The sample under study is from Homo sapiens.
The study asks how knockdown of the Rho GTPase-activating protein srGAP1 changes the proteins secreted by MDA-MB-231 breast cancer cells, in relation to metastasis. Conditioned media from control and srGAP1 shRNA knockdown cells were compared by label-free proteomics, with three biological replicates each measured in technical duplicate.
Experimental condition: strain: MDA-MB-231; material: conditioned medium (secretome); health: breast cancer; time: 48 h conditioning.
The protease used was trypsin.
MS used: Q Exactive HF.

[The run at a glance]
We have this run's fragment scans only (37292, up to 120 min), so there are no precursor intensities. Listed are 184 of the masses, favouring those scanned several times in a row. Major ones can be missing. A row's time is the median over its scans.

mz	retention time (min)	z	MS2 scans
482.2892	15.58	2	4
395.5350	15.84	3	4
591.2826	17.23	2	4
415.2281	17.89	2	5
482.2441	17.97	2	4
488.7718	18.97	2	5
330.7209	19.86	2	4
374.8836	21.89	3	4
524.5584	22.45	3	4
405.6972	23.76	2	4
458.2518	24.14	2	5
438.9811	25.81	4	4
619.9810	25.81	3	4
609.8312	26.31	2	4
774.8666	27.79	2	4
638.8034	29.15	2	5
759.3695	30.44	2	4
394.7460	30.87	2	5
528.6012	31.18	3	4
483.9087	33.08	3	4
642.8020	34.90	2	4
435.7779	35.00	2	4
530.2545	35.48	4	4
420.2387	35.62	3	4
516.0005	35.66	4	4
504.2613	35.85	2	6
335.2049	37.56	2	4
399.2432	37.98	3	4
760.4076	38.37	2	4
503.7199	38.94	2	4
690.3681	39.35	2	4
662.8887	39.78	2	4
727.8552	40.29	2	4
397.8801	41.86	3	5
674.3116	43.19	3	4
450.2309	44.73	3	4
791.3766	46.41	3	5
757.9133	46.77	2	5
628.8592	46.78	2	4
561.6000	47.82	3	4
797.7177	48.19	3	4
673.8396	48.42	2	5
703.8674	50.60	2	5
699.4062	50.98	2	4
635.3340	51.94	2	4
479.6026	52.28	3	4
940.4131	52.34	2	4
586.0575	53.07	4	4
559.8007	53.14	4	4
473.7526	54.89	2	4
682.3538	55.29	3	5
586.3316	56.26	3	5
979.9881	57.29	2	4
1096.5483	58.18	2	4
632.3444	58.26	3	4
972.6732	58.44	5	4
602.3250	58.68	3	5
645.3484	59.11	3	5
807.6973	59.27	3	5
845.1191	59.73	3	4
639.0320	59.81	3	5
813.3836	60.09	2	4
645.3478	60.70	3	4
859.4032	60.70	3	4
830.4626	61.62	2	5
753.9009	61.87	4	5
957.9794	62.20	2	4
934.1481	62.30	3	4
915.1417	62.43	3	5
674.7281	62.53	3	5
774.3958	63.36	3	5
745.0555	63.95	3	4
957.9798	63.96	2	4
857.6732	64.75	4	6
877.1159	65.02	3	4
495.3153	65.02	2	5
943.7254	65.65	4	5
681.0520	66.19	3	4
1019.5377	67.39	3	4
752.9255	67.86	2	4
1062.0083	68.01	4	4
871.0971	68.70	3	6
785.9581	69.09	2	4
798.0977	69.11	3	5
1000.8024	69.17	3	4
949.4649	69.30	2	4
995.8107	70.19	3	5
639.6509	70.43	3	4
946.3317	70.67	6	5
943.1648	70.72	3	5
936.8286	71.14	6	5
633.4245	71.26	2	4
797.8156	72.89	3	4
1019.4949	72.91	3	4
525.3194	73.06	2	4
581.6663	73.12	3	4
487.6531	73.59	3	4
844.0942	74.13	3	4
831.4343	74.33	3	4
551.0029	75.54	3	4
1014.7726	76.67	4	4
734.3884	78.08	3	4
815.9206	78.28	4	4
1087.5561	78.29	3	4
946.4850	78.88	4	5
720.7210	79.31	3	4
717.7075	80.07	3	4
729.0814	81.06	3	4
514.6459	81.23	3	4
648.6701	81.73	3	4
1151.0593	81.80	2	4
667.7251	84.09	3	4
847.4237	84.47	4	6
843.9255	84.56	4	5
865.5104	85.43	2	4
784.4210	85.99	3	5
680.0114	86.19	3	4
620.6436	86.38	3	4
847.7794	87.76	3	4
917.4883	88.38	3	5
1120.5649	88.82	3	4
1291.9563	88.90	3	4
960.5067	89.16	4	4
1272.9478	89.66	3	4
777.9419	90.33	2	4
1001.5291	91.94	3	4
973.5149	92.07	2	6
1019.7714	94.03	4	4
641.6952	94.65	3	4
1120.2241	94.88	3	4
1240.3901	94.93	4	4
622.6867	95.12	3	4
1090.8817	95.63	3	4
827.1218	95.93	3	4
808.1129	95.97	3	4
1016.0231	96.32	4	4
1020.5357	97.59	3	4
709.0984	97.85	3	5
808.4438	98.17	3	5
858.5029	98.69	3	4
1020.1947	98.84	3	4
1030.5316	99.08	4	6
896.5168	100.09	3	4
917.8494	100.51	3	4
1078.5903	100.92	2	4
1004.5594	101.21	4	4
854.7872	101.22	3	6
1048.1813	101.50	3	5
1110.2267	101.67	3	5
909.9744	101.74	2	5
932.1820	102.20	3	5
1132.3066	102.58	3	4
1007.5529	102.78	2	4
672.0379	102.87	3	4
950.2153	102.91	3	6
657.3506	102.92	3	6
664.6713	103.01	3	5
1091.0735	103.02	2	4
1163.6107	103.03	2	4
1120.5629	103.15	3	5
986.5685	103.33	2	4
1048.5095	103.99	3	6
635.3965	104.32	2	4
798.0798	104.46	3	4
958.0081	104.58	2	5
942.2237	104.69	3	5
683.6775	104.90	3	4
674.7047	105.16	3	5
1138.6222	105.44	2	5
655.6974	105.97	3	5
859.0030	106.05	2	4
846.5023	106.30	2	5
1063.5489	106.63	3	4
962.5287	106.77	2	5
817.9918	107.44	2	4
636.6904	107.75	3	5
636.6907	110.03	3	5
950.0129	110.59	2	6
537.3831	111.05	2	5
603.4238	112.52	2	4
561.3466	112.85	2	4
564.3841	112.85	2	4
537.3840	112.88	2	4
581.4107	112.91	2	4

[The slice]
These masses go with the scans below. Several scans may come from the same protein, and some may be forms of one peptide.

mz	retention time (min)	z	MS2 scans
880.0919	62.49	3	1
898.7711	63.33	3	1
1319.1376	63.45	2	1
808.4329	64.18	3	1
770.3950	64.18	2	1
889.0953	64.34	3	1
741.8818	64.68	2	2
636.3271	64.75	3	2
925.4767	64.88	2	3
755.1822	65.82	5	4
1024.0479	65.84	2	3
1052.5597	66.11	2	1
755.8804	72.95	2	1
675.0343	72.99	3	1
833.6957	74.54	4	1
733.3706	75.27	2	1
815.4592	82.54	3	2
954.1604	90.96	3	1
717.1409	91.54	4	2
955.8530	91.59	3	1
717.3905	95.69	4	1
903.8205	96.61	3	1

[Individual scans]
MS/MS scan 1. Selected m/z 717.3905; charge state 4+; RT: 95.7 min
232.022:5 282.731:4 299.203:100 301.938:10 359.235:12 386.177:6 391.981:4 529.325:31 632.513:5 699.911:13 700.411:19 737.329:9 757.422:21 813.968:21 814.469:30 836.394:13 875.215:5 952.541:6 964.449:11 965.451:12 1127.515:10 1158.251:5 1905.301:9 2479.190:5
Candidates:
  N(deam)DIQHAGVQYILDSVISALLADPTRR | favoured, 75%
  NDIQ(deam)HAGVQYILDSVISALLADPTRR | outside chance, 5%
Localization is not certain.
Source protein: Lysosomal alpha-mannosidase (MAN2B1, O00754)
Labelled peaks (best match):
232.022 5 ?
282.731 4 ?
299.203 100 ?
301.938 10 ?
359.235 12 ?
386.177 6 ?
391.981 4 ?
529.325 31 y4
632.513 5 ?
699.911 13 y13^2+
700.411 19 y13^2+ isotope
737.329 9 b7
757.422 21 y14^2+
813.968 21 y15^2+
814.469 30 y15^2+ isotope
836.394 13 b8
875.215 5 ?
952.541 6 ?
964.449 11 b9
965.451 12 b9 isotope
1127.515 10 b10
1158.251 5 ?
1905.301 9 ?
2479.190 5 ?

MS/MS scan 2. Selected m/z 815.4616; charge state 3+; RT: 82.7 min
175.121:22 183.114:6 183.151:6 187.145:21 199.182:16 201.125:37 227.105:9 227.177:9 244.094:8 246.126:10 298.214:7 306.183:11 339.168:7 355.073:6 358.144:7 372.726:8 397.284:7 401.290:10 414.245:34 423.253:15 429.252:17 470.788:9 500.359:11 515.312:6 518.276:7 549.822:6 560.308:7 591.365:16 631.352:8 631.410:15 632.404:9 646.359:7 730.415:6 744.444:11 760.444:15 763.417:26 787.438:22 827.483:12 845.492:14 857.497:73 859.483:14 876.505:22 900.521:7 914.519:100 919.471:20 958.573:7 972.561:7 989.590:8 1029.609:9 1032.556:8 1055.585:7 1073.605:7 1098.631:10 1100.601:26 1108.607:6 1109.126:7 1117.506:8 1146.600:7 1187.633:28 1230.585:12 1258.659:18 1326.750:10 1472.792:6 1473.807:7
Candidates:
  DLPPSVHLLTLASWGPEMVLLR | secure, 99%
Source protein: Lysosomal alpha-mannosidase (MAN2B1, O00754)
Labelled peaks:
175.121 22 y1
183.114 6 ?
183.151 6 ?
187.145 21 ?
199.182 16 internal LL-CO
201.125 37 a2
227.105 9 internal PE
227.177 9 internal LL
244.094 8 ?
246.126 10 ?
298.214 7 ?
306.183 11 ?
339.168 7 ?
355.073 6 ?
358.144 7 internal PEM
372.726 8 ?
397.284 7 ?
401.290 10 y3
414.245 34 ?
423.253 15 ?
429.252 17 y7^2+
470.788 9 ?
500.359 11 y4
515.312 6 ?
518.276 7 internal PPSVH
549.822 6 ?
560.308 7 ?
591.365 16 ?
631.352 8 ?
631.410 15 ?
632.404 9 ?
646.359 7 ?
730.415 6 ?
744.444 11 ?
760.444 15 y6
763.417 26 ?
787.438 22 ?
827.483 12 ?
845.492 14 ?
857.497 73 y7
859.483 14 ?
876.505 22 ?
900.521 7 ?
914.519 100 y8
919.471 20 ?
958.573 7 ?
972.561 7 b9
989.590 8 ?
1029.609 9 ?
1032.556 8 ?
1055.585 7 ?
1073.605 7 b10
1098.631 10 ?
1100.601 26 y9
1108.607 6 ?
1109.126 7 ?
1117.506 8 ?
1146.600 7 ?
1187.633 28 y10
1230.585 12 ?
1258.659 18 y11
1326.750 10 b13-H2O
1472.792 6 y13
1473.807 7 y13 isotope

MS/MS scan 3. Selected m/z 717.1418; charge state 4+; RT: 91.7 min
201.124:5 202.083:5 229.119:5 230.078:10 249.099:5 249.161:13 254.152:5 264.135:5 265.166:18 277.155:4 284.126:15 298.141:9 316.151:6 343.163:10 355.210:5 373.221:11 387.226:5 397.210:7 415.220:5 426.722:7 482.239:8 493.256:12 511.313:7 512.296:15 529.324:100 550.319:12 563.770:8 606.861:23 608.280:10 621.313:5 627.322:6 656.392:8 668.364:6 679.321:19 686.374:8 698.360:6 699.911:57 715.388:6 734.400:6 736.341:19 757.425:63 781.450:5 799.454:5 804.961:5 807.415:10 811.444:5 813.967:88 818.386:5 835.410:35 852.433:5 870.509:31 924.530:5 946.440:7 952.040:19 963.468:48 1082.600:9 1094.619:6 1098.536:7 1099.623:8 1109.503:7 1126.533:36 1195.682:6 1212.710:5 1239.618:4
Candidates:
  NDIQHAGVQYILDSVISALLADPTRR | secure, 99%
Source protein: Lysosomal alpha-mannosidase (MAN2B1, O00754)
Labelled peaks:
201.124 5 internal IS
202.083 5 a2
229.119 5 internal DI
230.078 10 b2
249.099 5 ?
249.161 13 internal YI-CO
254.152 5 ?
264.135 5 ?
265.166 18 y4^2+
277.155 4 internal YI
284.126 15 internal ADP
298.141 9 internal LDS-H2O
316.151 6 internal LDS
343.163 10 b3
355.210 5 internal PTR
373.221 11 ?
387.226 5 internal SVIS
397.210 7 internal LADP
415.220 5 internal LDSV
426.722 7 ?
482.239 8 b9^2+
493.256 12 ?
511.313 7 y4-H2O
512.296 15 y4-NH3
529.324 100 y4
550.319 12 y10^2+
563.770 8 b10^2+
606.861 23 y11^2+
608.280 10 b5
621.313 5 ?
627.322 6 y5-NH3
656.392 8 y12^2+
668.364 6 ?
679.321 19 b6
686.374 8 ?
698.360 6 y6-NH3
699.911 57 y13^2+
715.388 6 y6
734.400 6 ?
736.341 19 b7
757.425 63 y14^2+
781.450 5 ?
799.454 5 ?
804.961 5 y15-H2O^2+
807.415 10 a8
811.444 5 y7-NH3
813.967 88 y15^2+
818.386 5 b8-NH3
835.410 35 b8
852.433 5 ?
870.509 31 y16^2+
924.530 5 y8-NH3
946.440 7 b9-NH3
952.040 19 y17^2+
963.468 48 b9
1082.600 9 y10-NH3
1094.619 6 ?
1098.536 7 a10
1099.623 8 y10
1109.503 7 b10-NH3
1126.533 36 b10
1195.682 6 y11-NH3
1212.710 5 y11
1239.618 4 b11

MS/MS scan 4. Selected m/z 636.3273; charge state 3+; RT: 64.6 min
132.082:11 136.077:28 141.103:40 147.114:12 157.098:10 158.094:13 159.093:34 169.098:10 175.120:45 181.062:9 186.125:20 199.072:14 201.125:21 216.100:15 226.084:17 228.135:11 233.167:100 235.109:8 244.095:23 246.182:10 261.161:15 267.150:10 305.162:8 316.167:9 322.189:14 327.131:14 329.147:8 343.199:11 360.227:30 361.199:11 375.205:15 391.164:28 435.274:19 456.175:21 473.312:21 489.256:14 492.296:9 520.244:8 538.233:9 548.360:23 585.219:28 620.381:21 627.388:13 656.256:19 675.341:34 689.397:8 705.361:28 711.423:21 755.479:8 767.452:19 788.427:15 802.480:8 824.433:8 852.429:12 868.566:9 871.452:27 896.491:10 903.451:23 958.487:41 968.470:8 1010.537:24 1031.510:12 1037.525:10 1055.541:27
Candidates:
  (cam)-KFGVTDFPSC(cam)YLLFR | favoured, 80%
  K(cam)FGVTDFPSC(cam)YLLFR | outside chance, 10%
Localization is not certain.
Source protein: Sulfhydryl oxidase 1 (QSOX1, O00391)
Labelled peaks (best match):
132.082 11 ?
136.077 28 immonium Y
141.103 40 ?
147.114 12 ?
157.098 10 ?
158.094 13 y1-NH3
159.093 34 ?
169.098 10 ?
175.120 45 y1
181.062 9 ?
186.125 20 b1
199.072 14 ?
201.125 21 ?
216.100 15 ?
226.084 17 ?
228.135 11 ?
233.167 100 ?
235.109 8 ?
244.095 23 ?
246.182 10 ?
261.161 15 ?
267.150 10 ?
305.162 8 y2-NH3
316.167 9 b2-NH3
322.189 14 y2
327.131 14 ?
329.147 8 ?
343.199 11 ?
360.227 30 ?
361.199 11 ?
375.205 15 ?
391.164 28 ?
435.274 19 y3
456.175 21 ?
473.312 21 ?
489.256 14 ?
492.296 9 ?
520.244 8 ?
538.233 9 ?
548.360 23 y4
585.219 28 ?
620.381 21 ?
627.388 13 ?
656.256 19 ?
675.341 34 ?
689.397 8 ?
705.361 28 b6
711.423 21 y5
755.479 8 ?
767.452 19 ?
788.427 15 ?
802.480 8 ?
824.433 8 a7
852.429 12 b7
868.566 9 ?
871.452 27 y6
896.491 10 ?
903.451 23 ?
958.487 41 y7
968.470 8 ?
1010.537 24 ?
1031.510 12 ?
1037.525 10 y8-H2O
1055.541 27 y8

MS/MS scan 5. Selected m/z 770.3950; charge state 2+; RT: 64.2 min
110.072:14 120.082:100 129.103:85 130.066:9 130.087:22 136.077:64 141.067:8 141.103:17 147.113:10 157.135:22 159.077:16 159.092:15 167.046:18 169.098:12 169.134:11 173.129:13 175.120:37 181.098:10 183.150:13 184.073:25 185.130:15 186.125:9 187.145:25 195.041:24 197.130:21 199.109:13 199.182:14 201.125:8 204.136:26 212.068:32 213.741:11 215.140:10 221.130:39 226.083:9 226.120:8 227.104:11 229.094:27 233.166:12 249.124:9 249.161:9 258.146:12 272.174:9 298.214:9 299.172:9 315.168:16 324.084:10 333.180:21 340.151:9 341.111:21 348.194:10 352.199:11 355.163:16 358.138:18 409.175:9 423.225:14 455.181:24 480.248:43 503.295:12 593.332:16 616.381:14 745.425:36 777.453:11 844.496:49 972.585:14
Candidates:
  NNEEYLALIFE(cam)K | favoured, 75%
Source protein: Sulfhydryl oxidase 1 (QSOX1, O00391), if the peptide is right
Labelled peaks:
110.072 14 ?
120.082 100 immonium F
129.103 85 y1-H2O
130.066 9 ?
130.087 22 y1-NH3
136.077 64 immonium Y
141.067 8 ?
141.103 17 ?
147.113 10 y1
157.135 22 ?
159.077 16 ?
159.092 15 ?
167.046 18 ?
169.098 12 ?
169.134 11 ?
173.129 13 ?
175.120 37 ?
181.098 10 ?
183.150 13 ?
184.073 25 ?
185.130 15 ?
186.125 9 ?
187.145 25 ?
195.041 24 ?
197.130 21 ?
199.109 13 ?
199.182 14 ?
201.125 8 ?
204.136 26 ?
212.068 32 b2-NH3
213.741 11 ?
215.140 10 ?
221.130 39 ?
226.083 9 ?
226.120 8 ?
227.104 11 ?
229.094 27 b2
233.166 12 ?
249.124 9 ?
249.161 9 ?
258.146 12 ?
272.174 9 ?
298.214 9 internal LAL
299.172 9 ?
315.168 16 y2-H2O
324.084 10 ?
333.180 21 y2
340.151 9 ?
341.111 21 b3-NH3
348.194 10 internal YLA
352.199 11 ?
355.163 16 ?
358.138 18 b3
409.175 9 ?
423.225 14 ?
455.181 24 ?
480.248 43 y3
503.295 12 ?
593.332 16 y4
616.381 14 ?
745.425 36 ?
777.453 11 y6
844.496 49 ?
972.585 14 ?

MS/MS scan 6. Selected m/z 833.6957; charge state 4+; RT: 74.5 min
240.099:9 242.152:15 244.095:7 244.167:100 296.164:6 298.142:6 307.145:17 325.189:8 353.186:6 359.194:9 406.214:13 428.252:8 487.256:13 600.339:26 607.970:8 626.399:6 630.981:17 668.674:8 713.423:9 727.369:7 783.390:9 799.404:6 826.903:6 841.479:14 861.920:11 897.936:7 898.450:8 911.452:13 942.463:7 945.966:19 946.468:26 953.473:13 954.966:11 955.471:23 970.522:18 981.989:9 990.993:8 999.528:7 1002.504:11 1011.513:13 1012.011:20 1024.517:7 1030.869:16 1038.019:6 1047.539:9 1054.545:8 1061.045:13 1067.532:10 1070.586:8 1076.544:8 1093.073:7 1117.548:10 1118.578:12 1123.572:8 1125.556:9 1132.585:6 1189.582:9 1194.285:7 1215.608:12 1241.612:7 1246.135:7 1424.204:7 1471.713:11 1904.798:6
Candidates:
  GLAPEVADRIGDYVQQHGGVSLVEQLLQDPK | probable, 90%
Source protein: Histidine--tRNA ligase, cytoplasmic (HARS1, P12081)
Labelled peaks:
240.099 9 ?
242.152 15 b3
244.095 7 ?
244.167 100 y2
296.164 6 ?
298.142 6 internal APE
307.145 17 ?
325.189 8 ?
353.186 6 ?
359.194 9 y3
406.214 13 ?
428.252 8 ?
487.256 13 y4
600.339 26 y5
607.970 8 ?
626.399 6 ?
630.981 17 ?
668.674 8 ?
713.423 9 y6
727.369 7 ?
783.390 9 ?
799.404 6 ?
826.903 6 ?
841.479 14 y7
861.920 11 ?
897.936 7 ?
898.450 8 ?
911.452 13 ?
942.463 7 ?
945.966 19 ?
946.468 26 ?
953.473 13 ?
954.966 11 ?
955.471 23 ?
970.522 18 y8
981.989 9 ?
990.993 8 ?
999.528 7 ?
1002.504 11 ?
1011.513 13 ?
1012.011 20 ?
1024.517 7 ?
1030.869 16 y28^3+
1038.019 6 ?
1047.539 9 ?
1054.545 8 y29^3+
1061.045 13 y19-NH3^2+
1067.532 10 ?
1070.586 8 ?
1076.544 8 ?
1093.073 7 ?
1117.548 10 ?
1118.578 12 y20-NH3^2+
1123.572 8 b22-NH3^2+
1125.556 9 ?
1132.585 6 ?
1189.582 9 ?
1194.285 7 ?
1215.608 12 ?
1241.612 7 ?
1246.135 7 b24^2+
1424.204 7 ?
1471.713 11 ?
1904.798 6 ?

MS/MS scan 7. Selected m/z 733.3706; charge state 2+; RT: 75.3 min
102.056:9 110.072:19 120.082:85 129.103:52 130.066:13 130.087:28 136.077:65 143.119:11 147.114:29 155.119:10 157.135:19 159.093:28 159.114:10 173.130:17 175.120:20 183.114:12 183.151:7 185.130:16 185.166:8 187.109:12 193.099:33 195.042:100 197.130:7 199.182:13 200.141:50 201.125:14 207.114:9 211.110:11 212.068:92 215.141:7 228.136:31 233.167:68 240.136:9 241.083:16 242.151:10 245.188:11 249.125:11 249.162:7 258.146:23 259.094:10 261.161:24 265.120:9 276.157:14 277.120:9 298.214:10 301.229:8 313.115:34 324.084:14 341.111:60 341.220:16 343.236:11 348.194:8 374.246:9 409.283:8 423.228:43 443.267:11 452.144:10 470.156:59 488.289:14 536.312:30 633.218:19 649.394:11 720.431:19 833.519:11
Candidates:
  N(-nh3)NEEYLALIFEK | outside chance, 35%
  NN(-nh3)EEYLALIFEK | outside chance, 35%
Localization is not certain.
Source protein: Sulfhydryl oxidase 1 (QSOX1, O00391), if the peptide is right
Labelled peaks (best match):
102.056 9 immonium E
110.072 19 ?
120.082 85 immonium F
129.103 52 y1-H2O
130.066 13 ?
130.087 28 y1-NH3
136.077 65 immonium Y
143.119 11 ?
147.114 29 y1
155.119 10 ?
157.135 19 internal LA-CO
159.093 28 ?
159.114 10 ?
173.130 17 ?
175.120 20 ?
183.114 12 ?
183.151 7 ?
185.130 16 internal LA
185.166 8 ?
187.109 12 ?
193.099 33 ?
195.042 100 b2-NH3
197.130 7 ?
199.182 13 ?
200.141 50 ?
201.125 14 ?
207.114 9 ?
211.110 11 ?
212.068 92 b2
215.141 7 ?
228.136 31 ?
233.167 68 internal IF-CO
240.136 9 ?
241.083 16 internal EE-H2O
242.151 10 ?
245.188 11 ?
249.125 11 internal FE-CO
249.162 7 ?
258.146 23 y2-H2O
259.094 10 internal EE
261.161 24 internal IF
265.120 9 ?
276.157 14 y2
277.120 9 internal FE
298.214 10 internal LAL
301.229 8 ?
313.115 34 a3
324.084 14 b3-NH3
341.111 60 b3
341.220 16 ?
343.236 11 ?
348.194 8 internal YLA
374.246 9 internal LIF
409.283 8 ?
423.228 43 y3
443.267 11 ?
452.144 10 b4-H2O
470.156 59 b4
488.289 14 ?
536.312 30 y4
633.218 19 b5
649.394 11 y5
720.431 19 y6
833.519 11 y7

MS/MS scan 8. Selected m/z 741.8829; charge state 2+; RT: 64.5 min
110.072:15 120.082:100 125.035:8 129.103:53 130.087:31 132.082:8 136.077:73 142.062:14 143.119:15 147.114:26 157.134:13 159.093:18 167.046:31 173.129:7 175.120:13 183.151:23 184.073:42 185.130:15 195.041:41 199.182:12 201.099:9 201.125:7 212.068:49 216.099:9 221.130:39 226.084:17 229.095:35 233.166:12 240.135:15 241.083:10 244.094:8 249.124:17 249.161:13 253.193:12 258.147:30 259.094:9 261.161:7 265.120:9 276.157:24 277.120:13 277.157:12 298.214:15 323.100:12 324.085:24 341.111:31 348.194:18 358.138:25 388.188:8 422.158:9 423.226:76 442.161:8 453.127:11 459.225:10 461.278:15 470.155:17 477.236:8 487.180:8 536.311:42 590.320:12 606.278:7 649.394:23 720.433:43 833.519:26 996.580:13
Candidates:
  NNEEYLALIFEK | secure, 99%
Source protein: Sulfhydryl oxidase 1 (QSOX1, O00391)
Labelled peaks:
110.072 15 ?
120.082 100 immonium F
125.035 8 ?
129.103 53 y1-H2O
130.087 31 y1-NH3
132.082 8 ?
136.077 73 immonium Y
142.062 14 ?
143.119 15 ?
147.114 26 y1
157.134 13 internal LA-CO
159.093 18 ?
167.046 31 ?
173.129 7 ?
175.120 13 ?
183.151 23 ?
184.073 42 ?
185.130 15 internal LA
195.041 41 ?
199.182 12 ?
201.099 9 a2
201.125 7 ?
212.068 49 b2-NH3
216.099 9 internal NE-CO
221.130 39 ?
226.084 17 internal NE-H2O
229.095 35 b2
233.166 12 internal IF-CO
240.135 15 ?
241.083 10 internal EE-H2O
244.094 8 internal NE
249.124 17 internal FE-CO
249.161 13 internal YL-CO
253.193 12 ?
258.147 30 y2-H2O
259.094 9 internal EE
261.161 7 internal IF
265.120 9 ?
276.157 24 y2
277.120 13 internal FE
277.157 12 internal YL
298.214 15 internal LAL
323.100 12 ?
324.085 24 ?
341.111 31 b3-NH3
348.194 18 internal YLA
358.138 25 b3
388.188 8 ?
422.158 9 internal EEY
423.226 76 y3
442.161 8 ?
453.127 11 ?
459.225 10 ?
461.278 15 internal YLAL
470.155 17 b4-NH3
477.236 8 internal EYLA
487.180 8 b4
536.311 42 y4
590.320 12 ?
606.278 7 ?
649.394 23 y5
720.433 43 y6
833.519 26 y7
996.580 13 y8

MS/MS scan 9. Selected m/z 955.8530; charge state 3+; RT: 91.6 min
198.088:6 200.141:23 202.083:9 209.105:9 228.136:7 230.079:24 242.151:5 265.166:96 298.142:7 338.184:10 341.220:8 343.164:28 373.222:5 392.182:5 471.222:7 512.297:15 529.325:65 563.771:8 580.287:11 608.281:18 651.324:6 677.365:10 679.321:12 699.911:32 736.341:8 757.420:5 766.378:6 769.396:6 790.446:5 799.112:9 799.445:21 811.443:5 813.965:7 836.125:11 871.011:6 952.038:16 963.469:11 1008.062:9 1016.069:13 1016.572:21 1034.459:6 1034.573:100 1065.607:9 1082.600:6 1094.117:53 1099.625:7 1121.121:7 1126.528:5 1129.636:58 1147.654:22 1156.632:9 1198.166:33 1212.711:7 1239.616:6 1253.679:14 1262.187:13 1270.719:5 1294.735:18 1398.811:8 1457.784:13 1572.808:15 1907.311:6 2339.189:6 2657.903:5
The same neutral mass as scan 3, in a different charge state and at about the same time. Shared peaks include that scan's y4, y4^2+, y10, y11, y13^2+, y14^2+, y15^2+ and y17^2+.
Candidates:
  NDIQHAGVQYILDSVISALLADPTRR | secure, 99%
Source protein: Lysosomal alpha-mannosidase (MAN2B1, O00754)
Labelled peaks:
198.088 6 ?
200.141 23 internal VQ-CO
202.083 9 a2
209.105 9 internal HA
228.136 7 internal VQ
230.079 24 b2
242.151 5 internal IQ
265.166 96 y4^2+
298.142 7 ?
338.184 10 ?
341.220 8 ?
343.164 28 b3
373.222 5 ?
392.182 5 ?
471.222 7 b4
512.297 15 y4-NH3
529.325 65 y4
563.771 8 b10^2+
580.287 11 a5
608.281 18 b5
651.324 6 a6
677.365 10 ?
679.321 12 b6
699.911 32 y13^2+
736.341 8 b7
757.420 5 y14^2+
766.378 6 ?
769.396 6 ?
790.446 5 ?
799.112 9 ?
799.445 21 ?
811.443 5 y7-NH3
813.965 7 y15^2+
836.125 11 ?
871.011 6 ?
952.038 16 y17^2+
963.469 11 b9
1008.062 9 ?
1016.069 13 y18^2+
1016.572 21 y18^2+ isotope
1034.459 6 ?
1034.573 100 ?
1065.607 9 y19^2+
1082.600 6 y10-NH3
1094.117 53 y20^2+
1099.625 7 y10
1121.121 7 y21-NH3^2+
1126.528 5 b10
1129.636 58 y21^2+
1147.654 22 ?
1156.632 9 ?
1198.166 33 y22^2+
1212.711 7 y11
1239.616 6 b11
1253.679 14 y23-NH3^2+
1262.187 13 y23^2+
1270.719 5 ?
1294.735 18 ?
1398.811 8 y13
1457.784 13 ?
1572.808 15 ?
1907.311 6 ?
2339.189 6 ?
2657.903 5 ?

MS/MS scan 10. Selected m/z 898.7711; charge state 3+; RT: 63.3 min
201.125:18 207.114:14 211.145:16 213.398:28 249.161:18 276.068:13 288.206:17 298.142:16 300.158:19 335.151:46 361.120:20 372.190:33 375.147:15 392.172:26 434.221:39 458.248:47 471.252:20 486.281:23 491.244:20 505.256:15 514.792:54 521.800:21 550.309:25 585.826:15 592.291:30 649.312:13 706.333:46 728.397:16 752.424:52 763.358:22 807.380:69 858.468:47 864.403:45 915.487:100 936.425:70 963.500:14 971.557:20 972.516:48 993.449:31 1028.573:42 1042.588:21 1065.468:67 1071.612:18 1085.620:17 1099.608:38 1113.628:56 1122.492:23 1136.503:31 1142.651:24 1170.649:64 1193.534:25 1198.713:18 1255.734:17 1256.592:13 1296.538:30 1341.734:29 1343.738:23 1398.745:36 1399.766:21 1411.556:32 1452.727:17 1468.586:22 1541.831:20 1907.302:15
Candidates:
  (cam)-AWRPALYLAALDC(cam)AEETNSAVC(cam)R | uncertain, 55%
Source protein: Sulfhydryl oxidase 1 (QSOX1, O00391), if the peptide is right
Labelled peaks:
201.125 18 ?
207.114 14 ?
211.145 16 ?
213.398 28 ?
249.161 18 ?
276.068 13 internal DC(cam)
288.206 17 ?
298.142 16 ?
300.158 19 internal ALD
335.151 46 y2
361.120 20 internal C(cam)AE
372.190 33 internal NSAV
375.147 15 ?
392.172 26 ?
434.221 39 y3
458.248 47 b7^2+
471.252 20 b3
486.281 23 ?
491.244 20 ?
505.256 15 y4
514.792 54 b8^2+
521.800 21 ?
550.309 25 b9^2+
585.826 15 b10^2+
592.291 30 y5
649.312 13 ?
706.333 46 y6
728.397 16 ?
752.424 52 b6
763.358 22 ?
807.380 69 y7
858.468 47 ?
864.403 45 ?
915.487 100 b7
936.425 70 y8
963.500 14 ?
971.557 20 ?
972.516 48 ?
993.449 31 ?
1028.573 42 b8
1042.588 21 ?
1065.468 67 y9
1071.612 18 a9
1085.620 17 ?
1099.608 38 b9
1113.628 56 ?
1122.492 23 ?
1136.503 31 y10
1142.651 24 a10
1170.649 64 b10
1193.534 25 ?
1198.713 18 ?
1255.734 17 ?
1256.592 13 ?
1296.538 30 y11
1341.734 29 ?
1343.738 23 ?
1398.745 36 ?
1399.766 21 ?
1411.556 32 y12
1452.727 17 ?
1468.586 22 ?
1541.831 20 ?
1907.302 15 ?

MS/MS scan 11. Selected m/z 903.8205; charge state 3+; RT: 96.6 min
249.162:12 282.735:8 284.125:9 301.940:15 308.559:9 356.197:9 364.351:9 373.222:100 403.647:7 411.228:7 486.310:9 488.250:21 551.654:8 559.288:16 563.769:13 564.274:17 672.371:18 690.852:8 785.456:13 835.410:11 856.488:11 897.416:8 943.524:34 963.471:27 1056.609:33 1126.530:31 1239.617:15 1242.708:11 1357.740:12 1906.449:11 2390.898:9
Relative to scan 9, the neutral mass is about 156.10 Da lighter. The peaks in common include scan 9's b9, b10, b10^2+ and b11. Shifted by that mass: scan 9's y4 to 373.222 (y3 here), y10 to 943.524 (y9 here), y11 to 1056.609 (y10 here), y13 to 1242.708 (y12 here).
Candidates:
  NDIQHAGVQYILDSVISALLADPTR | secure, 99%
Source protein: Lysosomal alpha-mannosidase (MAN2B1, O00754)
Labelled peaks:
249.162 12 ?
282.735 8 ?
284.125 9 internal ADP
301.940 15 ?
308.559 9 ?
356.197 9 y3-NH3
364.351 9 ?
373.222 100 y3
403.647 7 ?
411.228 7 ?
486.310 9 ?
488.250 21 y4
551.654 8 ?
559.288 16 y5
563.769 13 b10^2+
564.274 17 b10^2+ isotope
672.371 18 y6
690.852 8 ?
785.456 13 y7
835.410 11 b8
856.488 11 y8
897.416 8 ?
943.524 34 y9
963.471 27 b9
1056.609 33 y10
1126.530 31 b10
1239.617 15 b11
1242.708 11 y12
1357.740 12 y13
1906.449 11 ?
2390.898 9 ?

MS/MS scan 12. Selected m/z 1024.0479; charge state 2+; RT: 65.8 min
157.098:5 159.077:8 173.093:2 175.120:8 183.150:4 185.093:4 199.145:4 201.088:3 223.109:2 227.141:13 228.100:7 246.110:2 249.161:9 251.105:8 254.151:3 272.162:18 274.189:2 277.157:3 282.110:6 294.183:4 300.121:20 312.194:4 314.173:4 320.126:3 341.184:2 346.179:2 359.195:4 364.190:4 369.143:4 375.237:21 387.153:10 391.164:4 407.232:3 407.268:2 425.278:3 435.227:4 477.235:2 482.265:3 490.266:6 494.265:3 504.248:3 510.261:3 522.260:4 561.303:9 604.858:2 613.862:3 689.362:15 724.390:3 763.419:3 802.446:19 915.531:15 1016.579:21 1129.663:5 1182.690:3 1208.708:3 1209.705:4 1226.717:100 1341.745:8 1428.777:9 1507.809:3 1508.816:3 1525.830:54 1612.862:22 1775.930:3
Candidates:
  SALYSPSDPLTLLQADTVR | secure, 99%
Source protein: Sulfhydryl oxidase 1 (QSOX1, O00391)
Labelled peaks:
157.098 5 internal SP-CO
159.077 8 b2
173.093 2 ?
175.120 8 y1
183.150 4 ?
185.093 4 internal SP
199.145 4 ?
201.088 3 ?
223.109 2 internal YS-CO
227.141 13 ?
228.100 7 ?
246.110 2 ?
249.161 9 internal LY-CO
251.105 8 internal YS
254.151 3 b3-H2O
272.162 18 b3
274.189 2 y2
277.157 3 internal LY
282.110 6 internal PSD-H2O
294.183 4 internal PLT-H2O
300.121 20 internal PSD
312.194 4 internal PLT
314.173 4 ?
320.126 3 ?
341.184 2 ?
346.179 2 internal LYS-H2O
359.195 4 ?
364.190 4 internal LYS
369.143 4 ?
375.237 21 y3
387.153 10 internal SPSD
391.164 4 ?
407.232 3 a4
407.268 2 ?
425.278 3 internal PLTL
435.227 4 b4
477.235 2 ?
482.265 3 ?
490.266 6 y4
494.265 3 a5
504.248 3 b5-H2O
510.261 3 internal PSDPL
522.260 4 b5
561.303 9 y5
604.858 2 y11-H2O^2+
613.862 3 y11^2+
689.362 15 y6
724.390 3 ?
763.419 3 y14^2+
802.446 19 y7
915.531 15 y8
1016.579 21 y9
1129.663 5 y10
1182.690 3 ?
1208.708 3 y11-H2O
1209.705 4 y11-H2O isotope
1226.717 100 y11
1341.745 8 y12
1428.777 9 y13
1507.809 3 y14-H2O
1508.816 3 y14-NH3
1525.830 54 y14
1612.862 22 y15
1775.930 3 y16

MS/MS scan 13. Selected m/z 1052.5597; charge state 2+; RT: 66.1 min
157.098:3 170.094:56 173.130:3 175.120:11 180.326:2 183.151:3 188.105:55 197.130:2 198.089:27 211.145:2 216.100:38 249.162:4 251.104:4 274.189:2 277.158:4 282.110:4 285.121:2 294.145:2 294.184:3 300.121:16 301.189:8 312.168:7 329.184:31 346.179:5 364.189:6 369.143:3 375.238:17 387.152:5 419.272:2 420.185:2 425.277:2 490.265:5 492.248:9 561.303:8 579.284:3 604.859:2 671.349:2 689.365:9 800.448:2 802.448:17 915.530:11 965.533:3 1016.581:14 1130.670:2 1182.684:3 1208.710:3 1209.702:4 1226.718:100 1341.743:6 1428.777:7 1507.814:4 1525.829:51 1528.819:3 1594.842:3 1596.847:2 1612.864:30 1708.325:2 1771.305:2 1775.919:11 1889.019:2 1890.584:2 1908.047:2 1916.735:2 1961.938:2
Relative to scan 12, the neutral mass is about 57.02 Da heavier. Shared peaks include scan 12's y8, y9, y11, y12, y13, y14, y15 and y16. Shifted by that mass: scan 12's b2 to 216.100, b3 to 329.184, b4 to 492.248, b5 to 579.284.
Candidates:
  (cam)-SALYSPSDPLTLLQADTVR | favoured, 70%
Source protein: Sulfhydryl oxidase 1 (QSOX1, O00391), if the peptide is right
Labelled peaks:
157.098 3 ?
170.094 56 ?
173.130 3 ?
175.120 11 y1
180.326 2 ?
183.151 3 internal PL-CO
188.105 55 a2
197.130 2 ?
198.089 27 b2-H2O
211.145 2 internal PL
216.100 38 b2
249.162 4 internal LY-CO
251.104 4 internal YS
274.189 2 y2
277.158 4 internal LY
282.110 4 internal PSD-H2O
285.121 2 ?
294.145 2 ?
294.184 3 ?
300.121 16 internal PSD
301.189 8 a3
312.168 7 ?
329.184 31 b3
346.179 5 internal LYS-H2O
364.189 6 internal LYS
369.143 3 ?
375.238 17 y3
387.152 5 internal SPSD
419.272 2 ?
420.185 2 ?
425.277 2 internal PLTL
490.265 5 y4
492.248 9 b4
561.303 8 y5
579.284 3 b5
604.859 2 y11-H2O^2+
671.349 2 y6-H2O
689.365 9 y6
800.448 2 ?
802.448 17 y7
915.530 11 y8
965.533 3 ?
1016.581 14 y9
1130.670 2 ?
1182.684 3 ?
1208.710 3 y11-H2O
1209.702 4 y11-NH3
1226.718 100 y11
1341.743 6 y12
1428.777 7 y13
1507.814 4 y14-H2O
1525.829 51 y14
1528.819 3 ?
1594.842 3 y15-H2O
1596.847 2 b15-H2O
1612.864 30 y15
1708.325 2 ?
1771.305 2 ?
1775.919 11 y16
1889.019 2 y17
1890.584 2 ?
1908.047 2 ?
1916.735 2 ?
1961.938 2 ?

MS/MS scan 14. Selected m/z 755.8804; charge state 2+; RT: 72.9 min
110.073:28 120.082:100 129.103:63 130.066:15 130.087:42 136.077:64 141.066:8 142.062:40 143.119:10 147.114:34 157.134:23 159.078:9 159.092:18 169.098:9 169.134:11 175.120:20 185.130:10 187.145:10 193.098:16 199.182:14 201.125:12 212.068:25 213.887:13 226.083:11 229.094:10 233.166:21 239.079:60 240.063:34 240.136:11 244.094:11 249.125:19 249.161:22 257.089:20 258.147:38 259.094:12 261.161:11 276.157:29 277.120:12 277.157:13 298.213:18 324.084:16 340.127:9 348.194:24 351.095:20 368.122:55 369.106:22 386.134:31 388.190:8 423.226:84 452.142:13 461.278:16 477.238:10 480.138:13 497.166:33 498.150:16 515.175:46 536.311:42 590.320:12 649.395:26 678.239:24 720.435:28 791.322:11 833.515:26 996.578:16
Relative to scan 8, the neutral mass is about 28.00 Da heavier. The peaks in common include that scan's y1, y2, y3, y4, y5, y6, y7 and y8. Shifted by that mass: that scan's b2 to 257.089, b3 to 386.134, b4 to 515.175.
Candidates:
  (fo)-NNEEYLALIFEK | uncertain, 60%
Source protein: Sulfhydryl oxidase 1 (QSOX1, O00391), if the peptide is right
Labelled peaks:
110.073 28 ?
120.082 100 immonium F
129.103 63 y1-H2O
130.066 15 ?
130.087 42 y1-NH3
136.077 64 immonium Y
141.066 8 ?
142.062 40 ?
143.119 10 ?
147.114 34 y1
157.134 23 internal LA-CO
159.078 9 ?
159.092 18 ?
169.098 9 ?
169.134 11 ?
175.120 20 ?
185.130 10 internal LA
187.145 10 ?
193.098 16 ?
199.182 14 ?
201.125 12 ?
212.068 25 ?
213.887 13 ?
226.083 11 internal NE-H2O
229.094 10 a2
233.166 21 internal IF-CO
239.079 60 b2-H2O
240.063 34 b2-NH3
240.136 11 ?
244.094 11 internal NE
249.125 19 internal FE-CO
249.161 22 internal YL-CO
257.089 20 b2
258.147 38 y2-H2O
259.094 12 internal EE
261.161 11 internal IF
276.157 29 y2
277.120 12 internal FE
277.157 13 internal YL
298.213 18 internal LAL
324.084 16 ?
340.127 9 ?
348.194 24 internal YLA
351.095 20 ?
368.122 55 b3-H2O
369.106 22 b3-NH3
386.134 31 b3
388.190 8 ?
423.226 84 y3
452.142 13 ?
461.278 16 internal YLAL
477.238 10 internal EYLA
480.138 13 ?
497.166 33 b4-H2O
498.150 16 b4-NH3
515.175 46 b4
536.311 42 y4
590.320 12 ?
649.395 26 y5
678.239 24 b5
720.435 28 y6
791.322 11 b6
833.515 26 y7
996.578 16 y8

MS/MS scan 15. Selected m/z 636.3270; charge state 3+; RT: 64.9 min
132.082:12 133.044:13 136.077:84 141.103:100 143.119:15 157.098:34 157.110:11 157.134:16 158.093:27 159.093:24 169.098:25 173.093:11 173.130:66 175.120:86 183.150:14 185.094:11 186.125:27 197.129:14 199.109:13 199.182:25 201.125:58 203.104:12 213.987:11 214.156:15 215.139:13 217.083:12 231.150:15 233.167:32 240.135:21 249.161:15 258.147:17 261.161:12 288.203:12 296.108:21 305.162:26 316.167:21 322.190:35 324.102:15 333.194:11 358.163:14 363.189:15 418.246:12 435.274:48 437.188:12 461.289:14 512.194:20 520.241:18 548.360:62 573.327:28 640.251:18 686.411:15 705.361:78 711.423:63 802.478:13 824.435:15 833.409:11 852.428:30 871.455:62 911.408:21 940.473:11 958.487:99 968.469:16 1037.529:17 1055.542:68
Candidates:
  (cam)-KFGVTDFPSC(cam)YLLFR | favoured, 80%
  K(cam)FGVTDFPSC(cam)YLLFR | outside chance, 10%
Localization is not certain.
Source protein: Sulfhydryl oxidase 1 (QSOX1, O00391)
Labelled peaks (best match):
132.082 12 ?
133.044 13 immonium C(cam)
136.077 84 immonium Y
141.103 100 ?
143.119 15 ?
157.098 34 internal GV
157.110 11 y1-H2O
157.134 16 ?
158.093 27 y1-NH3
159.093 24 ?
169.098 25 ?
173.093 11 ?
173.130 66 internal VT-CO
175.120 86 y1
183.150 14 ?
185.094 11 internal PS
186.125 27 b1
197.129 14 ?
199.109 13 ?
199.182 25 ?
201.125 58 internal VT
203.104 12 ?
213.987 11 ?
214.156 15 ?
215.139 13 ?
217.083 12 internal TD
231.150 15 ?
233.167 32 internal LF-CO
240.135 21 internal GVT-H2O
249.161 15 ?
258.147 17 internal GVT
261.161 12 internal LF
288.203 12 ?
296.108 21 internal C(cam)Y-CO
305.162 26 y2-NH3
316.167 21 b2-NH3
322.190 35 y2
324.102 15 internal C(cam)Y
333.194 11 b2
358.163 14 ?
363.189 15 ?
418.246 12 y3-NH3
435.274 48 y3
437.188 12 internal C(cam)YL
461.289 14 ?
512.194 20 ?
520.241 18 ?
548.360 62 y4
573.327 28 ?
640.251 18 ?
686.411 15 ?
705.361 78 b6
711.423 63 y5
802.478 13 ?
824.435 15 a7
833.409 11 ?
852.428 30 b7
871.455 62 y6
911.408 21 ?
940.473 11 y7-H2O
958.487 99 y7
968.469 16 ?
1037.529 17 y8-H2O
1055.542 68 y8

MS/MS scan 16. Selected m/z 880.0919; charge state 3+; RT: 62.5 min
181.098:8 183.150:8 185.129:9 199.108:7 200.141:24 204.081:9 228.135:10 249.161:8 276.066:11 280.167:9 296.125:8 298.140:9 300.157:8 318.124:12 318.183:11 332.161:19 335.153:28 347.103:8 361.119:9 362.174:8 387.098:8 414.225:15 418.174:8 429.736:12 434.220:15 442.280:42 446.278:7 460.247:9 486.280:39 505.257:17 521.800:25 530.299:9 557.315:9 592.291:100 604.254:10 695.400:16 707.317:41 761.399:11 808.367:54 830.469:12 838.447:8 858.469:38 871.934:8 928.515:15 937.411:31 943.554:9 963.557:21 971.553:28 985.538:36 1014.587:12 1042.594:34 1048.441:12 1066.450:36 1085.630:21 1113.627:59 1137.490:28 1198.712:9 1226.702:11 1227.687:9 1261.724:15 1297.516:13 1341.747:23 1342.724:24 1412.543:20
Candidates:
  AWRPALYLAALDC(cam)AEETN(deam)SAVC(cam)R | secure, 99%
Source protein: Sulfhydryl oxidase 1 (QSOX1, O00391)
Labelled peaks:
181.098 8 ?
183.150 8 ?
185.129 9 internal AL
199.108 7 ?
200.141 24 ?
204.081 9 ?
228.135 10 ?
249.161 8 ?
276.066 11 internal DC(cam)
280.167 9 ?
296.125 8 ?
298.140 9 ?
300.157 8 internal ALD
318.124 12 y2-NH3
318.183 11 ?
332.161 19 ?
335.153 28 y2
347.103 8 internal DC(cam)A
361.119 9 internal C(cam)AE
362.174 8 ?
387.098 8 ?
414.225 15 b3
418.174 8 internal SAVC(cam)
429.736 12 b7^2+
434.220 15 y3
442.280 42 ?
446.278 7 ?
460.247 9 ?
486.280 39 b8^2+
505.257 17 y4
521.800 25 b9^2+
530.299 9 ?
557.315 9 b10^2+
592.291 100 y5
604.254 10 ?
695.400 16 b6
707.317 41 y6
761.399 11 ?
808.367 54 y7
830.469 12 a7
838.447 8 ?
858.469 38 b7
871.934 8 ?
928.515 15 ?
937.411 31 y8
943.554 9 a8
963.557 21 ?
971.553 28 b8
985.538 36 ?
1014.587 12 a9
1042.594 34 b9
1048.441 12 y9-H2O
1066.450 36 y9
1085.630 21 a10
1113.627 59 b10
1137.490 28 y10
1198.712 9 a11
1226.702 11 b11
1227.687 9 ?
1261.724 15 ?
1297.516 13 y11
1341.747 23 b12
1342.724 24 ?
1412.543 20 y12

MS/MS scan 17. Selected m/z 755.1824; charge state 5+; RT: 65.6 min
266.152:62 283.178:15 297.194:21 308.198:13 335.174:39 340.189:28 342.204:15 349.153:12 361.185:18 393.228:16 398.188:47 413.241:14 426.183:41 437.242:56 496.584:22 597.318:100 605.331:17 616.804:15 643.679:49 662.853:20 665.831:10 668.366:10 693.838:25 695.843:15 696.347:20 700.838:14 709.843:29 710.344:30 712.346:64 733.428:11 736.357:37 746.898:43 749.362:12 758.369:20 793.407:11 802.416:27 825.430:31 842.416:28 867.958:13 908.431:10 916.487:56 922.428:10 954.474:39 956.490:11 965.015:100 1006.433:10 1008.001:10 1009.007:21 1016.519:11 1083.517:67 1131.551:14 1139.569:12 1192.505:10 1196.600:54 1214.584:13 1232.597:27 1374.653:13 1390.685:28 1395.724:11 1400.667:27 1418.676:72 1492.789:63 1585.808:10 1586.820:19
Candidates:
  LIDALESHHDTWPPAC(cam)PPLEPAKLEEIDGFFAR | secure, 99%
Source protein: Sulfhydryl oxidase 1 (QSOX1, O00391)
Labelled peaks:
266.152 62 internal PPA
283.178 15 ?
297.194 21 internal PAK
308.198 13 internal PPL
335.174 39 ?
340.189 28 internal PLE
342.204 15 b3
349.153 12 ?
361.185 18 ?
393.228 16 y3
398.188 47 ?
413.241 14 b4
426.183 41 internal PPAC(cam)
437.242 56 internal PPLE
496.584 22 ?
597.318 100 y5
605.331 17 internal PPLEPA
616.804 15 b11^2+
643.679 49 y17^3+
662.853 20 y11^2+
665.831 10 ?
668.366 10 internal PAKLEE
693.838 25 ?
695.843 15 ?
696.347 20 ?
700.838 14 b12-H2O^2+
709.843 29 b12^2+
710.344 30 b12^2+ isotope
712.346 64 y6
733.428 11 ?
736.357 37 ?
746.898 43 y13^2+
749.362 12 b13-H2O^2+
758.369 20 b13^2+
793.407 11 ?
802.416 27 y14-H2O^2+
825.430 31 y7
842.416 28 b15^2+
867.958 13 y15^2+
908.431 10 ?
916.487 56 y16^2+
922.428 10 b16^2+
954.474 39 y8
956.490 11 ?
965.015 100 y17^2+
1006.433 10 ?
1008.001 10 ?
1009.007 21 ?
1016.519 11 b9
1083.517 67 y9
1131.551 14 b10
1139.569 12 ?
1192.505 10 ?
1196.600 54 y10
1214.584 13 b11-H2O
1232.597 27 b11
1374.653 13 ?
1390.685 28 a12
1395.724 11 y12
1400.667 27 b12-H2O
1418.676 72 b12
1492.789 63 y13
1585.808 10 ?
1586.820 19 ?

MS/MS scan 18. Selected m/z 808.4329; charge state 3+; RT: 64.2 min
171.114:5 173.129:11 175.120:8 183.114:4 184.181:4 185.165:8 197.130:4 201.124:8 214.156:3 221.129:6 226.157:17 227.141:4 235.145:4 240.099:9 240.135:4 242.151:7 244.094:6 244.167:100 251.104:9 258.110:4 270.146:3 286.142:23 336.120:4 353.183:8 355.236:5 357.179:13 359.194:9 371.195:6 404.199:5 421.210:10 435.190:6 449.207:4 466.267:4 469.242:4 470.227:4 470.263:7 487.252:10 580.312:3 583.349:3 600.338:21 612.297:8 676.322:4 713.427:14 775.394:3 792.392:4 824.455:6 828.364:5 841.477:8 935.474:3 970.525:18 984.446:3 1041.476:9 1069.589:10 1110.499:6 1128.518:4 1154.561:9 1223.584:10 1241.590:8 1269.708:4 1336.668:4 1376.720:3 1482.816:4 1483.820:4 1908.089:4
Against scan 6, the neutral mass is about 908.48 Da lighter. Shared peaks include scan 6's y2, y3, y4, y5, y6, y7 and y8.
Candidates:
  IGDYVQQHGGVSLVEQLLQDPK | secure, 99%
Source protein: Histidine--tRNA ligase, cytoplasmic (HARS1, P12081)
Labelled peaks:
171.114 5 b2
173.129 11 internal SL-CO
175.120 8 ?
183.114 4 internal SL-H2O
184.181 4 ?
185.165 8 ?
197.130 4 ?
201.124 8 internal SL
214.156 3 internal QL-CO
221.129 6 ?
226.157 17 y2-H2O
227.141 4 y2-NH3
235.145 4 ?
240.099 9 internal EQ-H2O
240.135 4 ?
242.151 7 internal QL
244.094 6 internal QD
244.167 100 y2
251.104 9 ?
258.110 4 internal EQ
270.146 3 ?
286.142 23 b3
336.120 4 internal GDY
353.183 8 internal EQL-H2O
355.236 5 internal QLL
357.179 13 internal VEQ
359.194 9 y3
371.195 6 internal EQL
404.199 5 ?
421.210 10 a4
435.190 6 internal GDYV
449.207 4 b4
466.267 4 ?
469.242 4 y4-H2O
470.227 4 y4-NH3
470.263 7 internal LVEQ
487.252 10 y4
580.312 3 ?
583.349 3 ?
600.338 21 y5
612.297 8 b12-H2O^2+
676.322 4 b6
713.427 14 y6
775.394 3 ?
792.392 4 ?
824.455 6 y7-NH3
828.364 5 ?
841.477 8 y7
935.474 3 ?
970.525 18 y8
984.446 3 ?
1041.476 9 ?
1069.589 10 y9
1110.499 6 ?
1128.518 4 ?
1154.561 9 b11
1223.584 10 b12-H2O
1241.590 8 b12
1269.708 4 y11
1336.668 4 b13-H2O
1376.720 3 ?
1482.816 4 y14
1483.820 4 y14 isotope
1908.089 4 ?

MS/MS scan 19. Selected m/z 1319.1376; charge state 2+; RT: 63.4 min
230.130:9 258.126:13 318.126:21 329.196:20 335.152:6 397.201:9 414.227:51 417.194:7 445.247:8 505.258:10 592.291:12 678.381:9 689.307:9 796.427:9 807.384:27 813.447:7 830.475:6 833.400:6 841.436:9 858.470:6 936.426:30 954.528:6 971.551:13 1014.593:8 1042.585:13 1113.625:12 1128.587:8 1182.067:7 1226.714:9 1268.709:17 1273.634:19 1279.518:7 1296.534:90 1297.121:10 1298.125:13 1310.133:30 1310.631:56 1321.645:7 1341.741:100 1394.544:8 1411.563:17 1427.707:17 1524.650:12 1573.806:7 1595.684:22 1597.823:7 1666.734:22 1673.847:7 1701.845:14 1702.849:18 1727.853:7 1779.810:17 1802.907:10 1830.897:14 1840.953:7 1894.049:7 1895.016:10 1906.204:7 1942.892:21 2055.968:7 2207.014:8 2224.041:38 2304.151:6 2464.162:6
Relative to scan 16, this peptide measures about 0.99 Da lighter. Recurring here: scan 16's b8, b9, b10, b11, b12, y2, y4 and y5. Moved by the same mass: scan 16's y7 to 807.384, y8 to 936.426, y11 to 1296.534, y12 to 1411.563.
Candidates:
  AWRPALYLAALDC(cam)AEETNSAVC(cam)R | secure, 99%
Source protein: Sulfhydryl oxidase 1 (QSOX1, O00391)
Labelled peaks:
230.130 9 a2
258.126 13 b2
318.126 21 y2-NH3
329.196 20 ?
335.152 6 y2
397.201 9 b3-NH3
414.227 51 b3
417.194 7 y3-NH3
445.247 8 internal PALY
505.258 10 y4
592.291 12 y5
678.381 9 b6-NH3
689.307 9 y6-NH3
796.427 9 ?
807.384 27 y7
813.447 7 ?
830.475 6 a7
833.400 6 ?
841.436 9 b7-NH3
858.470 6 b7
936.426 30 y8
954.528 6 b8-NH3
971.551 13 b8
1014.593 8 a9
1042.585 13 b9
1113.625 12 b10
1128.587 8 ?
1182.067 7 y21-NH3^2+
1226.714 9 b11
1268.709 17 ?
1273.634 19 ?
1279.518 7 y11-NH3
1296.534 90 y11
1297.121 10 ?
1298.125 13 ?
1310.133 30 parent-H2O^2+
1310.631 56 parent-NH3^2+
1321.645 7 ?
1341.741 100 b12
1394.544 8 y12-NH3
1411.563 17 y12
1427.707 17 ?
1524.650 12 y13
1573.806 7 ?
1595.684 22 y14
1597.823 7 ?
1666.734 22 y15
1673.847 7 a15
1701.845 14 b15
1702.849 18 b15 isotope
1727.853 7 ?
1779.810 17 y16
1802.907 10 a16
1830.897 14 b16
1840.953 7 ?
1894.049 7 ?
1895.016 10 ?
1906.204 7 ?
1942.892 21 y17
2055.968 7 y18
2207.014 8 y20-NH3
2224.041 38 y20
2304.151 6 ?
2464.162 6 ?

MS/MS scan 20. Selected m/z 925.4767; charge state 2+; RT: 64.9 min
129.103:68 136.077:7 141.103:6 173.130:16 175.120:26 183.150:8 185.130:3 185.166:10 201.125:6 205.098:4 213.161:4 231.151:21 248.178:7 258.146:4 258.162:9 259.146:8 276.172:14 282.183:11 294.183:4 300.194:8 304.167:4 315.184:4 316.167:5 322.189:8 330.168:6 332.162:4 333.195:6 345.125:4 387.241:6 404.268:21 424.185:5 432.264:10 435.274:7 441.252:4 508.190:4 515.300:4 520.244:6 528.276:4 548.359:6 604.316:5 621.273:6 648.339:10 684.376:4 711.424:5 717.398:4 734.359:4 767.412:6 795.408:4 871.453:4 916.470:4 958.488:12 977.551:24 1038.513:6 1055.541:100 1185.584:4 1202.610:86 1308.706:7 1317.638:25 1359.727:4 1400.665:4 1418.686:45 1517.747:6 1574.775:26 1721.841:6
Candidates:
  KFGVTDFPSC(cam)YLLFR | secure, 99%
Source protein: Sulfhydryl oxidase 1 (QSOX1, O00391)
Labelled peaks:
129.103 68 ?
136.077 7 immonium Y
141.103 6 ?
173.130 16 internal VT-CO
175.120 26 y1
183.150 8 ?
185.130 3 ?
185.166 10 ?
201.125 6 internal VT
205.098 4 internal FG
213.161 4 ?
231.151 21 ?
248.178 7 a2
258.146 4 internal GVT
258.162 9 b2-H2O
259.146 8 b2-NH3
276.172 14 b2
282.183 11 ?
294.183 4 ?
300.194 8 ?
304.167 4 internal FGV
315.184 4 b3-H2O
316.167 5 b3-NH3
322.189 8 y2
330.168 6 ?
332.162 4 internal FPS
333.195 6 b3
345.125 4 internal PSC(cam)
387.241 6 ?
404.268 21 a4
424.185 5 ?
432.264 10 b4
435.274 7 y3
441.252 4 ?
508.190 4 internal PSC(cam)Y
515.300 4 b5-H2O
520.244 6 ?
528.276 4 y8^2+
548.359 6 y4
604.316 5 ?
621.273 6 internal PSC(cam)YL
648.339 10 b6
684.376 4 ?
711.424 5 y5
717.398 4 ?
734.359 4 internal PSC(cam)YLL
767.412 6 a7
795.408 4 b7
871.453 4 y6
916.470 4 parent-H2O^2+
958.488 12 y7
977.551 24 ?
1038.513 6 y8-NH3
1055.541 100 y8
1185.584 4 y9-NH3
1202.610 86 y9
1308.706 7 ?
1317.638 25 y10
1359.727 4 ?
1400.665 4 y11-H2O
1418.686 45 y11
1517.747 6 y12
1574.775 26 y13
1721.841 6 y14

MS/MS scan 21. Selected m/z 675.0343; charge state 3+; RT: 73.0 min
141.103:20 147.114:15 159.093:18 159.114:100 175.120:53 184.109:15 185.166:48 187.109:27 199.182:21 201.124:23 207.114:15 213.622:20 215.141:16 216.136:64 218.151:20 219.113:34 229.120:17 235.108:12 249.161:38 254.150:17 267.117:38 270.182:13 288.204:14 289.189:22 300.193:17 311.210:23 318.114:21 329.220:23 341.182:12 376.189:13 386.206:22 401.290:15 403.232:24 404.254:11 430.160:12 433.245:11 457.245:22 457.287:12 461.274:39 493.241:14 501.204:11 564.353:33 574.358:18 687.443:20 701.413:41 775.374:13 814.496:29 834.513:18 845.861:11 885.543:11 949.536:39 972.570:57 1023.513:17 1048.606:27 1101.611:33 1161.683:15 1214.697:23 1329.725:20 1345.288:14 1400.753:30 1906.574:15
Candidates:
  SKIYMADLESALHYILR | secure, 99%
Source protein: Sulfhydryl oxidase 1 (QSOX1, O00391)
Labelled peaks:
141.103 20 ?
147.114 15 ?
159.093 18 ?
159.114 100 ?
175.120 53 y1
184.109 15 ?
185.166 48 ?
187.109 27 ?
199.182 21 ?
201.124 23 ?
207.114 15 ?
213.622 20 ?
215.141 16 ?
216.136 64 b2
218.151 20 ?
219.113 34 ?
229.120 17 ?
235.108 12 ?
249.161 38 ?
254.150 17 ?
267.117 38 ?
270.182 13 ?
288.204 14 y2
289.189 22 ?
300.193 17 ?
311.210 23 b3-H2O
318.114 21 internal MAD
329.220 23 b3
341.182 12 ?
376.189 13 ?
386.206 22 ?
401.290 15 y3
403.232 24 ?
404.254 11 ?
430.160 12 ?
433.245 11 ?
457.245 22 ?
457.287 12 ?
461.274 39 ?
493.241 14 ?
501.204 11 ?
564.353 33 y4
574.358 18 ?
687.443 20 ?
701.413 41 y5
775.374 13 ?
814.496 29 y6
834.513 18 ?
845.861 11 ?
885.543 11 y7
949.536 39 ?
972.570 57 y8
1023.513 17 ?
1048.606 27 ?
1101.611 33 y9
1161.683 15 ?
1214.697 23 y10
1329.725 20 y11
1345.288 14 ?
1400.753 30 y12
1906.574 15 ?

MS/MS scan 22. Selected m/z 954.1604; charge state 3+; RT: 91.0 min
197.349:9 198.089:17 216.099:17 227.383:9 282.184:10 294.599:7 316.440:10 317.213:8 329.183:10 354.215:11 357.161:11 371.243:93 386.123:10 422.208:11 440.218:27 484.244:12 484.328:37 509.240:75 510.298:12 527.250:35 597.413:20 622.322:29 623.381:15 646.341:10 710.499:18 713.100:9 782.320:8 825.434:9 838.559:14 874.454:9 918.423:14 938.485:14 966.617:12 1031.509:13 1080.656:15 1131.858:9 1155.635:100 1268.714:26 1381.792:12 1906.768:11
Candidates:
  ATFDPDTGLLMEIMNMNQQLLLPVR | probable, 90%
Source protein: Lysosomal alpha-mannosidase (MAN2B1, O00754)
Labelled peaks:
197.349 9 ?
198.089 17 ?
216.099 17 ?
227.383 9 ?
282.184 10 ?
294.599 7 ?
316.440 10 ?
317.213 8 ?
329.183 10 ?
354.215 11 y3-NH3
357.161 11 ?
371.243 93 y3
386.123 10 ?
422.208 11 ?
440.218 27 ?
484.244 12 internal PDTGL
484.328 37 y4
509.240 75 ?
510.298 12 ?
527.250 35 ?
597.413 20 y5
622.322 29 ?
623.381 15 ?
646.341 10 ?
710.499 18 y6
713.100 9 ?
782.320 8 ?
825.434 9 ?
838.559 14 y7
874.454 9 ?
918.423 14 b9
938.485 14 ?
966.617 12 y8
1031.509 13 b10
1080.656 15 y9
1131.858 9 ?
1155.635 100 ?
1268.714 26 ?
1381.792 12 ?
1906.768 11 ?

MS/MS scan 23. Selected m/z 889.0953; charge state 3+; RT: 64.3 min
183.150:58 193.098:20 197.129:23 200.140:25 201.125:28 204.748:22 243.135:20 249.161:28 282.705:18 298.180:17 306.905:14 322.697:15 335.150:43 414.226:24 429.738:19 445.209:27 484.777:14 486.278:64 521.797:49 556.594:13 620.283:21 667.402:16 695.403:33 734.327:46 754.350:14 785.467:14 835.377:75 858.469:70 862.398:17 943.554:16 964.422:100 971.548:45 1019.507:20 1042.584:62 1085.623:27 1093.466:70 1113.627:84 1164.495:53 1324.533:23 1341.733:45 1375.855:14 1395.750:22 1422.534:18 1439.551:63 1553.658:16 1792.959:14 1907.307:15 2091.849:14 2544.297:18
Relative to scan 19, the neutral mass is about 28.00 Da heavier. The peaks in common include that scan's b3, b7, b8, b9, b10, b12 and y2. Moved by the same mass: scan 19's y5 to 620.283, y7 to 835.377, y8 to 964.422, y11 to 1324.533, y12 to 1439.551.
Candidates:
  AWRPALYLAALDC(cam)AEETNS(fo)AVC(cam)R | probable, 85%
Source protein: Sulfhydryl oxidase 1 (QSOX1, O00391)
Labelled peaks:
183.150 58 ?
193.098 20 ?
197.129 23 ?
200.140 25 ?
201.125 28 ?
204.748 22 ?
243.135 20 ?
249.161 28 ?
282.705 18 ?
298.180 17 ?
306.905 14 ?
322.697 15 ?
335.150 43 y2
414.226 24 b3
429.738 19 b7^2+
445.209 27 ?
484.777 14 ?
486.278 64 b8^2+
521.797 49 b9^2+
556.594 13 ?
620.283 21 y5
667.402 16 a6
695.403 33 b6
734.327 46 y6
754.350 14 ?
785.467 14 ?
835.377 75 y7
858.469 70 b7
862.398 17 ?
943.554 16 a8
964.422 100 y8
971.548 45 b8
1019.507 20 ?
1042.584 62 b9
1085.623 27 a10
1093.466 70 y9
1113.627 84 b10
1164.495 53 y10
1324.533 23 y11
1341.733 45 b12
1375.855 14 ?
1395.750 22 ?
1422.534 18 y12-NH3
1439.551 63 y12
1553.658 16 ?
1792.959 14 ?
1907.307 15 ?
2091.849 14 ?
2544.297 18 ?

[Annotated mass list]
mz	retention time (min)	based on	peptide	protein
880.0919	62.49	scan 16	AWRPALYLAALDC(cam)AEETN(deam)SAVC(cam)R	QSOX1
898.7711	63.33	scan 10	(cam)-AWRPALYLAALDC(cam)AEETNSAVC(cam)R (uncertain)	QSOX1, if the peptide is right
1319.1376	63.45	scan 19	AWRPALYLAALDC(cam)AEETNSAVC(cam)R	QSOX1
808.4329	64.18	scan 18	IGDYVQQHGGVSLVEQLLQDPK	HARS1
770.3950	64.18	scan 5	NNEEYLALIFE(cam)K (uncertain)	QSOX1, if the peptide is right
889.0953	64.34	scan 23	AWRPALYLAALDC(cam)AEETNS(fo)AVC(cam)R	QSOX1
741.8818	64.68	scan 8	NNEEYLALIFEK	QSOX1
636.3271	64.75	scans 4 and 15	(cam)-KFGVTDFPSC(cam)YLLFR (site uncertain)	QSOX1
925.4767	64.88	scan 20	KFGVTDFPSC(cam)YLLFR	QSOX1
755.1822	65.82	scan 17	LIDALESHHDTWPPAC(cam)PPLEPAKLEEIDGFFAR	QSOX1
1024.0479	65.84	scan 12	SALYSPSDPLTLLQADTVR	QSOX1
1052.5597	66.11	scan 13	(cam)-SALYSPSDPLTLLQADTVR (uncertain)	QSOX1, if the peptide is right
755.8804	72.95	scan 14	(fo)-NNEEYLALIFEK (uncertain)	QSOX1, if the peptide is right
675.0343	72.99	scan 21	SKIYMADLESALHYILR	QSOX1
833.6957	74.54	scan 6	GLAPEVADRIGDYVQQHGGVSLVEQLLQDPK	HARS1
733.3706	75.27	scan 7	N(-nh3)NEEYLALIFEK (only a guess)	QSOX1, if the peptide is right
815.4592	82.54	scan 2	DLPPSVHLLTLASWGPEMVLLR	MAN2B1
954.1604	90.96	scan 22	ATFDPDTGLLMEIMNMNQQLLLPVR	MAN2B1
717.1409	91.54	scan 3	NDIQHAGVQYILDSVISALLADPTRR	MAN2B1
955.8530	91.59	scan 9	NDIQHAGVQYILDSVISALLADPTRR	MAN2B1
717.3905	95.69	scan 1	N(deam)DIQHAGVQYILDSVISALLADPTRR (site uncertain)	MAN2B1
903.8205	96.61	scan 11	NDIQHAGVQYILDSVISALLADPTR	MAN2B1

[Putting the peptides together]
- Scans 1, 2, 3, 9, 11 and 22: 4 peptides of Lysosomal alpha-mannosidase (MAN2B1, O00754). These scans cover residues 90-115, 614-638 and 895-916 of its 1011 residues.
- Scans 4, 8, 12, 15, 16, 17, 19, 20, 21 and 23: 6 peptides of Sulfhydryl oxidase 1 (QSOX1, O00391). These scans cover residues 33-51, 89-111, 150-194, 228-242 and 297-313 of its 747 residues. Scans 5, 7, 10, 13 and 14 may belong here too.
- Scans 6 and 18: 2 peptides of Histidine--tRNA ligase, cytoplasmic (HARS1, P12081). These scans cover residues 258-288 of its 509 residues.